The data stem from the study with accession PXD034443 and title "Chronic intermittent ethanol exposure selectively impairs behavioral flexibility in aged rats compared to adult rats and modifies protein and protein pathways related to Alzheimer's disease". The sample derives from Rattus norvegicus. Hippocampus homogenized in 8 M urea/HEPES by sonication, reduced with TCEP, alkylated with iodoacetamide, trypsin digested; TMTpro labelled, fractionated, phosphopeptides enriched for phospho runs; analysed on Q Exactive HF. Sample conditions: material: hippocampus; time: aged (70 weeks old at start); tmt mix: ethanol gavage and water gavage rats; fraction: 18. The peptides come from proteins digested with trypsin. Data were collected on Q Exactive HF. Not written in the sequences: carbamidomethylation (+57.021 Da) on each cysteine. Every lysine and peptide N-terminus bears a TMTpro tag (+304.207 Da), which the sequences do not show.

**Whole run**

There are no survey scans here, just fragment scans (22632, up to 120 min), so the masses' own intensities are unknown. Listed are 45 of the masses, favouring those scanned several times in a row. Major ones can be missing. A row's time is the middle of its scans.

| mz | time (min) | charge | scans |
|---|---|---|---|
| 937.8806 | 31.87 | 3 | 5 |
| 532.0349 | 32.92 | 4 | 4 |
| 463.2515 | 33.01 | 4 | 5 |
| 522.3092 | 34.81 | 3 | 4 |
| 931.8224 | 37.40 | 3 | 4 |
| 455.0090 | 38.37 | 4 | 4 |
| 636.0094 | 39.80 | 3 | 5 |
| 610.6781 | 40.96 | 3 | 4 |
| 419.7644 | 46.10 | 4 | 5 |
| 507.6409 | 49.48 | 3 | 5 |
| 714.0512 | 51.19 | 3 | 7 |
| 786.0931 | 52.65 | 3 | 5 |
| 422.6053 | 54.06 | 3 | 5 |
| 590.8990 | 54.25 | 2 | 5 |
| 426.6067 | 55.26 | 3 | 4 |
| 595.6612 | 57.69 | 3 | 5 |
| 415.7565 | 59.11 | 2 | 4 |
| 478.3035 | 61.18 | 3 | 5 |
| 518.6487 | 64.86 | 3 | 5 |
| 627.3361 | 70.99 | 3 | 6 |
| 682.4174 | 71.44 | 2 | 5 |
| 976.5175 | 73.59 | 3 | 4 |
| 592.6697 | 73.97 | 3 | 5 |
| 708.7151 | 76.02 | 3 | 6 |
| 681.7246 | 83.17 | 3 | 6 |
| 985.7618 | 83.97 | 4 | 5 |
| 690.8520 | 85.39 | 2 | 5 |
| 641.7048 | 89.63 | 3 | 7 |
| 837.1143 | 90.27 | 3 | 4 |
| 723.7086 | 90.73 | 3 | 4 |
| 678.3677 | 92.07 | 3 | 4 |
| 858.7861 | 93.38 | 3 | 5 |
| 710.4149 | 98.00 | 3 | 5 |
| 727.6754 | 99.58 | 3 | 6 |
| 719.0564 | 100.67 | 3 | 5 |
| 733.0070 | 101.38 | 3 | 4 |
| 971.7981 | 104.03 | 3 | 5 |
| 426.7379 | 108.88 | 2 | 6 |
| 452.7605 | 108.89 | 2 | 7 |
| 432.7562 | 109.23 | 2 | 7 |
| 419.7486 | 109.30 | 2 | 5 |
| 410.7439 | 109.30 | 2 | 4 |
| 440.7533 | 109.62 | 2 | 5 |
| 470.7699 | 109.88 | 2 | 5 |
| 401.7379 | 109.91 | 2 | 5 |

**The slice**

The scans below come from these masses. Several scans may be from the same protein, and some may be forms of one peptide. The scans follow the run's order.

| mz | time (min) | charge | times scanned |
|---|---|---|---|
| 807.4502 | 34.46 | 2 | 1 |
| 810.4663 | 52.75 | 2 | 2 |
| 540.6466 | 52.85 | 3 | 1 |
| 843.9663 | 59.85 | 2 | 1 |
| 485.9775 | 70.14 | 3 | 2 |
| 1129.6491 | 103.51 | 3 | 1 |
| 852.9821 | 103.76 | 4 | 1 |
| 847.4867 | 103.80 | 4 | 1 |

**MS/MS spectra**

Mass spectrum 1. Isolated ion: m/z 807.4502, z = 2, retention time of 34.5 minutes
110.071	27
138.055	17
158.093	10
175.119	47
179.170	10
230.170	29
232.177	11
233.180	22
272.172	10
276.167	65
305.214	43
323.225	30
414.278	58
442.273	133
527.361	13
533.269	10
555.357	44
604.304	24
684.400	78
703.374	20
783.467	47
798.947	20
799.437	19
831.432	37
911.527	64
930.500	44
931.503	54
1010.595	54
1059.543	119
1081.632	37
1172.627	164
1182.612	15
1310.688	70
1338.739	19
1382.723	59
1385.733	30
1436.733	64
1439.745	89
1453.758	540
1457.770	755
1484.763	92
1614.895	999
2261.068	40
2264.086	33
Peptide call: HIEVQVAQETR (prob. 99%)
Explained peaks: 175.119 y1+, 276.167 y2+, 533.269 y4+, 604.304 y5+, 703.374 y6+, 831.432 y7+, 930.500 y8+, 1059.543 y9+, 1172.627 y10+, 442.273 b1+, 555.357 b2+, 684.400 b3+, 783.467 b4+, 911.527 b5+, 1010.595 b6+, 1081.632 b7+, 1338.739 b9+, 158.093 y1-NH3+, 414.278 a1+, 527.361 a2+, 110.071 immonium H, 305.214 whole tag

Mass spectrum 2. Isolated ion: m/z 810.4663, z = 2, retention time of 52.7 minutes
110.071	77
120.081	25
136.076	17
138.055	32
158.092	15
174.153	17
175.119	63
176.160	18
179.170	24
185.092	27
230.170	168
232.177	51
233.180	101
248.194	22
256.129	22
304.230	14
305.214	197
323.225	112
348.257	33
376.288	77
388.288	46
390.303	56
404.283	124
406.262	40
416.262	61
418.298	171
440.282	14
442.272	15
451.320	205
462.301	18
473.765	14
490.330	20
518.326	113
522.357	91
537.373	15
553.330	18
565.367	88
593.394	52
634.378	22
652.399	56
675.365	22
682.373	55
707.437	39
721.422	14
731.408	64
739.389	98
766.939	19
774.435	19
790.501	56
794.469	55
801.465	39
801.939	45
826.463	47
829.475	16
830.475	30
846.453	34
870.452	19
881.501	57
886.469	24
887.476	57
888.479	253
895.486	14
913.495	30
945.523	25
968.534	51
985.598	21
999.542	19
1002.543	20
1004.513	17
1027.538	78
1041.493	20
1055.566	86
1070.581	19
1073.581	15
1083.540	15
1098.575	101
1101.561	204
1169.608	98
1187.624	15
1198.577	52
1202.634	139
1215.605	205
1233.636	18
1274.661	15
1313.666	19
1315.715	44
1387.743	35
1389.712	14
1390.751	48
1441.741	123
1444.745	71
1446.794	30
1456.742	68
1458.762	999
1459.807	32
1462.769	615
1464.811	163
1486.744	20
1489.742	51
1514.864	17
Peptide call: LFSSSSNAAK (prob. 99%)
Explained peaks: 451.320 y1+, 522.357 y2+, 593.394 y3+, 707.437 y4+, 794.469 y5+, 881.501 y6+, 968.534 y7+, 1055.566 y8+, 1202.634 y9+, 418.298 b1+, 565.367 b2+, 652.399 b3+, 826.463 b5+, 913.495 b6+, 1027.538 b7+, 1098.575 b8+, 1169.608 b9+, 721.422 b4-H2O+, 895.486 b6-H2O+, 390.303 a1+, 537.373 a2+, 999.542 a7+, 1070.581 a8+, 801.465 p-H2O++, 120.081 immonium F, 305.214 whole tag

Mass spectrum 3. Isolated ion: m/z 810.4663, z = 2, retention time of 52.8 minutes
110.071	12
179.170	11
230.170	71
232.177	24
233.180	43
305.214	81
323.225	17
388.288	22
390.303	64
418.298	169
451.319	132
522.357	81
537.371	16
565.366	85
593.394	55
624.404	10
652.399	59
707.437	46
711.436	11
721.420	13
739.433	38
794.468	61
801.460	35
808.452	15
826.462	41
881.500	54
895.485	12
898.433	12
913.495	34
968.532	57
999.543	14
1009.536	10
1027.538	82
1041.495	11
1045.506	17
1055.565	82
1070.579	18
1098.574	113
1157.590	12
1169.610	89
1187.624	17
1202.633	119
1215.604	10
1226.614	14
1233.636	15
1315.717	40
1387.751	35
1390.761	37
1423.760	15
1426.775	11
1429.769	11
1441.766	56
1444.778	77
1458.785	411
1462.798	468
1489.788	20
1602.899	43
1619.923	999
The same precursor as scan 2 and at about the same time. Recurring here: that scan's y2+, y3+, y4+, y5+, y6+, y7+, y8+ and y9+.
Peptide call: LFSSSSNAAK (prob. 99%)
Explained peaks: 451.319 y1+, 522.357 y2+, 593.394 y3+, 707.437 y4+, 794.468 y5+, 881.500 y6+, 968.532 y7+, 1055.565 y8+, 1202.633 y9+, 418.298 b1+, 565.366 b2+, 652.399 b3+, 739.433 b4+, 826.462 b5+, 913.495 b6+, 1027.538 b7+, 1098.574 b8+, 1169.610 b9+, 721.420 b4-H2O+, 808.452 b5-H2O+, 895.485 b6-H2O+, 390.303 a1+, 537.371 a2+, 624.404 a3+, 711.436 a4+, 999.543 a7+, 1070.579 a8+, 801.460 p-H2O++, 1619.923 p+, 305.214 whole tag

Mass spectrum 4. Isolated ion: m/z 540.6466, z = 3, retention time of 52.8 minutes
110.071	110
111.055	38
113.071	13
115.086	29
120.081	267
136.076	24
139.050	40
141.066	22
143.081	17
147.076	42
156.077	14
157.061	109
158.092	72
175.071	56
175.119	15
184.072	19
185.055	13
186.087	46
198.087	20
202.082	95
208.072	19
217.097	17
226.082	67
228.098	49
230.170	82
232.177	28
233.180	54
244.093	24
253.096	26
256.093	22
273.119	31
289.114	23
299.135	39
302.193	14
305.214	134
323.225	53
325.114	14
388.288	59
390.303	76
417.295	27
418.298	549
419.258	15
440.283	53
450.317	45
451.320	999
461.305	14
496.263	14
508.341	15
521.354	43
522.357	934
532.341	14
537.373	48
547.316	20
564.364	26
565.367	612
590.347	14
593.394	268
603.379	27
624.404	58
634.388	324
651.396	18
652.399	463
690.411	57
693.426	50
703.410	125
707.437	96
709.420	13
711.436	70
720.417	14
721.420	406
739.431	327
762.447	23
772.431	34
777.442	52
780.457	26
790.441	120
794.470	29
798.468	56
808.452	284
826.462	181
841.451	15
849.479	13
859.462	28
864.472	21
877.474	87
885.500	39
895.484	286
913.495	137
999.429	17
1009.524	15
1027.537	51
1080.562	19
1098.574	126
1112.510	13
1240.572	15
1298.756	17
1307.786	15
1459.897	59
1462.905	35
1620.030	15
Same neutral mass as scan 2, in a different charge state and at about the same time. Recurring here: scan 2's b6+, b7+, b8+, y1+, y2+, y3+, y4+ and y5+.
Peptide call: LFSSSSNAAK (prob. 99%)
Explained peaks: 451.320 y1+, 522.357 y2+, 593.394 y3+, 707.437 y4+, 794.470 y5+, 418.298 b1+, 565.367 b2+, 652.399 b3+, 739.431 b4+, 826.462 b5+, 913.495 b6+, 1027.537 b7+, 1098.574 b8+, 690.411 y4-NH3+, 777.442 y5-NH3+, 864.472 y6-NH3+, 634.388 b3-H2O+, 721.420 b4-H2O+, 808.452 b5-H2O+, 895.484 b6-H2O+, 1009.524 b7-H2O+, 1080.562 b8-H2O+, 390.303 a1+, 537.373 a2+, 624.404 a3+, 711.436 a4+, 798.468 a5+, 885.500 a6+, 115.086 internal AA-CO, 143.081 internal AA, 147.076 internal SS-CO, 157.061 internal SS-H2O, 158.092 internal NA-CO, 175.071 internal SS, 184.072 internal SN-H2O, 186.087 internal NA, 202.082 internal SN, 273.119 internal SNA, 289.114 internal SSN, 120.081 immonium F, 305.214 whole tag

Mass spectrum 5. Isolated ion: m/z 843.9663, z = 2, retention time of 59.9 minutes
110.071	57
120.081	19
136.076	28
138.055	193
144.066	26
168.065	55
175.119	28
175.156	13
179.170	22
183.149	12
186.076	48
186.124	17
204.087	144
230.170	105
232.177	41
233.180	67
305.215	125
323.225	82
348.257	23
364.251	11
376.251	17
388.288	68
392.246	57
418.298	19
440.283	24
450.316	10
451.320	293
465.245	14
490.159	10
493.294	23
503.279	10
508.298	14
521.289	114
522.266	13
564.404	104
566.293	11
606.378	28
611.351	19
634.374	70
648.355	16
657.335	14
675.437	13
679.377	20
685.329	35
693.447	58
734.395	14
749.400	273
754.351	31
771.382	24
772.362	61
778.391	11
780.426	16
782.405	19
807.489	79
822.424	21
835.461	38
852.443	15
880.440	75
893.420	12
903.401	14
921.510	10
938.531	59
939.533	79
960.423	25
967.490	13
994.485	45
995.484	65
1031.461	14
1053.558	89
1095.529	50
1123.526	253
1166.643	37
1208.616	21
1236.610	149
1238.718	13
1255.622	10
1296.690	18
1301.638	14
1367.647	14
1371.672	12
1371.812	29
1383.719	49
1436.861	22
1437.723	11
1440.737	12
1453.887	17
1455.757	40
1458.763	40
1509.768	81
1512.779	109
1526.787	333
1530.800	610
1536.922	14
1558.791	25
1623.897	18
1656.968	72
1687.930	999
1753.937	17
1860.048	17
Peptide call: SEIDMNEIK (prob. 99%)
Explained peaks: 451.320 y1+, 564.404 y2+, 693.447 y3+, 807.489 y4+, 938.531 y5+, 1053.558 y6+, 1166.643 y7+, 392.246 b1+, 521.289 b2+, 634.374 b3+, 749.400 b4+, 880.440 b5+, 994.485 b6+, 1123.526 b7+, 1236.610 b8+, 675.437 y3-H2O+, 921.510 y5-NH3+, 503.279 b2-H2O+, 364.251 a1+, 493.294 a2+, 606.378 a3+, 852.443 a5+, 1095.529 a7+, 1208.616 a8+, 490.159 internal DMNE, 305.215 whole tag

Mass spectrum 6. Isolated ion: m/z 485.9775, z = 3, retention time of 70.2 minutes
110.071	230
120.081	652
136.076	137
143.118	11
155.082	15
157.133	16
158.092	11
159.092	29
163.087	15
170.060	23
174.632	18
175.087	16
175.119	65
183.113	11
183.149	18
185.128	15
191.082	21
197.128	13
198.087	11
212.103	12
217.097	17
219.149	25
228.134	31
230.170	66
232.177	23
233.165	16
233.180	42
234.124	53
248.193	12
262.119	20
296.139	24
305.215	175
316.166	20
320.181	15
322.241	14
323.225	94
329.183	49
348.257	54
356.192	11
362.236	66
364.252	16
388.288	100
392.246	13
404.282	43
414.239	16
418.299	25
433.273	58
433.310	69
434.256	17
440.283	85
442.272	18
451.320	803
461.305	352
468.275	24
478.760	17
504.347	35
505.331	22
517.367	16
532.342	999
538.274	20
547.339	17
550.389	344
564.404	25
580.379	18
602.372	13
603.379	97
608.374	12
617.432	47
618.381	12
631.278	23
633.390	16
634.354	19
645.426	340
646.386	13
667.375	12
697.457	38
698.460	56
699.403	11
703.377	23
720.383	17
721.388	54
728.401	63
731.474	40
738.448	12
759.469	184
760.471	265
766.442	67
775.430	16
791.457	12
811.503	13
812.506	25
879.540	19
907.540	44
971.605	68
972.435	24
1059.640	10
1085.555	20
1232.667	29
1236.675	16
Peptide call: GVAINFVK (prob. 99%)
Explained peaks: 451.320 y1+, 550.389 y2+, 697.457 y3+, 811.503 y4+, 362.236 b1+, 461.305 b2+, 532.342 b3+, 645.426 b4+, 759.469 b5+, 433.310 a2+, 504.347 a3+, 617.432 a4+, 731.474 a5+, 157.133 internal AI-CO, 185.128 internal AI, 228.134 internal IN, 234.124 internal NF-CO, 262.119 internal NF, 120.081 immonium F, 305.215 whole tag

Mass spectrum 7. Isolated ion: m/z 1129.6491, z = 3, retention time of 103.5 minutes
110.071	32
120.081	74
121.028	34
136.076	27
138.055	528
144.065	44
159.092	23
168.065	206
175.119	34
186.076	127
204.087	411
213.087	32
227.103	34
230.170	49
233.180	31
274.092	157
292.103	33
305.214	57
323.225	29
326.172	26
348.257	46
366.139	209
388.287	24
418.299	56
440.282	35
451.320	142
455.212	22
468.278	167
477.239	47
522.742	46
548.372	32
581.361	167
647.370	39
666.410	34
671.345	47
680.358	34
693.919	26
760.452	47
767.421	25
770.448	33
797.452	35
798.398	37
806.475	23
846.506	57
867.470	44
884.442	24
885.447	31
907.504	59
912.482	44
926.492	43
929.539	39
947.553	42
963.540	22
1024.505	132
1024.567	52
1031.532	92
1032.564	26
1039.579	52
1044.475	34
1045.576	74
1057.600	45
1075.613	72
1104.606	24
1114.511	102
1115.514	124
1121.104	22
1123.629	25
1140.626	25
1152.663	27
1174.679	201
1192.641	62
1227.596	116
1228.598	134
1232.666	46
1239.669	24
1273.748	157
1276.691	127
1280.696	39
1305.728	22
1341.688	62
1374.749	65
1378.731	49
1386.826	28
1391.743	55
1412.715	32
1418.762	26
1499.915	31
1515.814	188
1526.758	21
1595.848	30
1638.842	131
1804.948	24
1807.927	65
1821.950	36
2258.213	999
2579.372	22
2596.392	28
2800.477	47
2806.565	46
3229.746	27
Peptide call: YLPPATQVVLISATLPHEILEMTNK (prob. 99%)
Explained peaks: 451.320 y1+, 666.410 y3+, 797.452 y4+, 926.492 y5+, 1039.579 y6+, 1152.663 y7+, 1418.762 y9+, 1515.814 y10+, 1057.600 y16++, 2806.565 y23+, 468.278 b1+, 581.361 b2+, 846.506 b5+, 947.553 b6+, 1075.613 b7+, 1174.679 b8+, 1273.748 b9+, 1386.826 b10+, 1499.915 b11+, 929.539 b6-H2O+, 440.282 a1+, 110.071 immonium H, 136.076 immonium Y, 305.214 whole tag

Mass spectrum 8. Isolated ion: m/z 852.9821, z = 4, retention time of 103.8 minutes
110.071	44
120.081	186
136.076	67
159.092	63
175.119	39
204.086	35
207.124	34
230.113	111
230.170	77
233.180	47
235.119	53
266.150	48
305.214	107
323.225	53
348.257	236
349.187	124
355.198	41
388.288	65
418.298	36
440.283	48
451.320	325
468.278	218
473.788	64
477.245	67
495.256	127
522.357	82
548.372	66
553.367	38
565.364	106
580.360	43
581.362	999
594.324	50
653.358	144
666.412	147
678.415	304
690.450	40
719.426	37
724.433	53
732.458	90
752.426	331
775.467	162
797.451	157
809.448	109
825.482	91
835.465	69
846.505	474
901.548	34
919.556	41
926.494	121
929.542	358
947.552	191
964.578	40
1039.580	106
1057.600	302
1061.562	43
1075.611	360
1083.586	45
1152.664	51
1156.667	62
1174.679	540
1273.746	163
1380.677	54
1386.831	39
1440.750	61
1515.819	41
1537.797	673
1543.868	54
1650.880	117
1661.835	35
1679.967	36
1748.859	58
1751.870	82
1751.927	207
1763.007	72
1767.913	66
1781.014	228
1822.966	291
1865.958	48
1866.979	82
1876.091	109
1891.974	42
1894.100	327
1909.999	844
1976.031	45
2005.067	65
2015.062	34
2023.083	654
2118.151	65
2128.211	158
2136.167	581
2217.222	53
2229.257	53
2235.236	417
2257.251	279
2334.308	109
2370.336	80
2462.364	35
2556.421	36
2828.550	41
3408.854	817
Relative to scan 7, this peptide measures about 21.97 Da heavier. The peaks in common include that scan's b9+, b10+, y1+, y3+, y4+, y5+, y6+ and y7+. Moved by the same mass: that scan's y9+ to 1440.750, y10+ to 1537.797, y23+ to 2828.550.
Peptide call: YLPPATQVVLISATLPHEILEMTNK, carrying a sodium ion in place of a proton (+21.982 Da) at an undetermined site (prob. 90%)
Explained peaks: 451.320 y1+, 565.364 y2+, 666.412 y3+, 797.451 y4+, 926.494 y5+, 1039.580 y6+, 1152.664 y7+, 1440.750 y9+, 1537.797 y10+, 1650.880 y11+, 1751.927 y12+, 1822.966 y13+, 1909.999 y14+, 2023.083 y15+, 2136.167 y16+, 2235.236 y17+, 2334.308 y18+, 2462.364 y19+, 2828.550 y23+, 468.278 b1+, 581.362 b2+, 678.415 b3+, 775.467 b4+, 846.505 b5+, 947.552 b6+, 1075.611 b7+, 1174.679 b8+, 1273.746 b9+, 1386.831 b10+, 2257.251 b18+, 2370.336 b19+, 1891.974 y14-H2O+, 2005.067 y15-H2O+, 2118.151 y16-H2O+, 2217.222 y17-H2O+, 929.542 b6-H2O+, 1057.600 b7-H2O+, 1156.667 b8-H2O+, 440.283 a1+, 553.367 a2+, 919.556 a6+, 2229.257 a18+, 207.124 internal PH-CO, 230.113 internal TQ, 235.119 internal PH, 266.150 internal PPA, 495.256 internal PPATQ, 594.324 internal PPATQV, 110.071 immonium H, 136.076 immonium Y, 305.214 whole tag

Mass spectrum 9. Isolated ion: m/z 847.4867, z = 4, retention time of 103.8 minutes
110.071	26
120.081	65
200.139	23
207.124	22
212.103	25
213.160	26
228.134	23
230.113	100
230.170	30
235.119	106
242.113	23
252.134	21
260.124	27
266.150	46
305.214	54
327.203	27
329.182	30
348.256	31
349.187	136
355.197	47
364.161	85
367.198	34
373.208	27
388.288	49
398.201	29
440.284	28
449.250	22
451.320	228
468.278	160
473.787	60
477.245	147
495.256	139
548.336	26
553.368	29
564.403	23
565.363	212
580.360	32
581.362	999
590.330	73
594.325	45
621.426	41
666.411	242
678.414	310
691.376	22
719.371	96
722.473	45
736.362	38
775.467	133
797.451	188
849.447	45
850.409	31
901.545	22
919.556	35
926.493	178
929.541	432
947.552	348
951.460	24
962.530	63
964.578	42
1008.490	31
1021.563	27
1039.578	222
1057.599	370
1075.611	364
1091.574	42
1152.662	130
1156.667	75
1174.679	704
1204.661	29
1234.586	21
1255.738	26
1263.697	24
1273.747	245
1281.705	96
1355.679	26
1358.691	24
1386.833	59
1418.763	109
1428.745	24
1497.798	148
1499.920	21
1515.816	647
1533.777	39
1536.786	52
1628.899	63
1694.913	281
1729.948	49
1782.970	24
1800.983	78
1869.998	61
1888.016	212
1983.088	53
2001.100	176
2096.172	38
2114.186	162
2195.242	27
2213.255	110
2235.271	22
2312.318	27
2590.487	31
Same neutral mass as scan 7, at another charge and at about the same time. Recurring here: that scan's y3+, y4+, y5+, y6+, y7+, y9+, y10+ and y16++.
Peptide call: YLPPATQVVLISATLPHEILEMTNK (prob. 99%)
Explained peaks: 451.320 y1+, 565.363 y2+, 666.411 y3+, 797.451 y4+, 926.493 y5+, 1039.578 y6+, 1152.662 y7+, 1281.705 y8+, 1418.763 y9+, 1515.816 y10+, 1628.899 y11+, 1729.948 y12+, 1800.983 y13+, 1888.016 y14+, 2001.100 y15+, 2114.186 y16+, 1057.599 y16++, 2213.255 y17+, 2312.318 y18+, 1156.667 y18++, 468.278 b1+, 581.362 b2+, 678.414 b3+, 775.467 b4+, 947.552 b6+, 1075.611 b7+, 1174.679 b8+, 1273.747 b9+, 1386.833 b10+, 1499.920 b11+, 2235.271 b18+, 2590.487 b21+, 548.336 y2-NH3+, 1021.563 y6-H2O+, 1263.697 y8-H2O+, 1497.798 y10-H2O+, 1782.970 y13-H2O+, 1869.998 y14-H2O+, 1983.088 y15-H2O+, 2096.172 y16-H2O+, 2195.242 y17-H2O+, 929.541 b6-H2O+, 1255.738 b9-H2O+, 440.284 a1+, 553.368 a2+, 919.556 a6+, 200.139 internal QV-CO, 207.124 internal PH-CO, 212.103 internal TQ-H2O, 213.160 internal VL, 228.134 internal QV, 230.113 internal TQ, 235.119 internal PH, 242.113 internal SAT-H2O, 260.124 internal SAT, 266.150 internal PPA, 327.203 internal QVV, 329.182 internal TQV, 364.161 internal PHE, 367.198 internal PPAT, 373.208 internal ISAT, 398.201 internal PATQ, 449.250 internal TLPH, 477.245 internal LPHE, 495.256 internal PPATQ, 590.330 internal PHEIL, 594.325 internal PPATQV, 719.371 internal PHEILE, 110.071 immonium H, 305.214 whole tag

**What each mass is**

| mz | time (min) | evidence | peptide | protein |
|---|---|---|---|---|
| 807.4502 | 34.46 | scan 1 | HIEVQVAQETR | Spag9 |
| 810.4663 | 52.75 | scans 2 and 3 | LFSSSSNAAK | Spag9 |
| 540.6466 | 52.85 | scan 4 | LFSSSSNAAK | Spag9 |
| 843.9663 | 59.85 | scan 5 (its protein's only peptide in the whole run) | SEIDMNEIK | Anxa1 (rests on one peptide) |
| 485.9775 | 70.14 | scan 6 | GVAINFVK | Eif4a3 |
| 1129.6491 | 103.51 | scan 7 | YLPPATQVVLISATLPHEILEMTNK | Eif4a3 |
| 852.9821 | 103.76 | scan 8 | YLPPATQVVLISATLPHEILEMTNK with a sodium ion in place of a proton (+21.982 Da) (unlocalised) | Eif4a3 |
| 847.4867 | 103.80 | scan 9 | YLPPATQVVLISATLPHEILEMTNK | Eif4a3 |

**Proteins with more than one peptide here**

- Scans 1, 2, 3 and 4: 2 peptides of C-Jun-amino-terminal kinase-interacting protein 4 (Spag9, A0A0G2K6E8). These scans cover residues 316-326 and 563-572 of its 1352 residues.
- Scans 6, 7, 8 and 9: 2 peptides of Eukaryotic initiation factor 4A-III (Eif4a3, Q3B8Q2). These scans cover residues 207-231 and 375-382 of its 411 residues.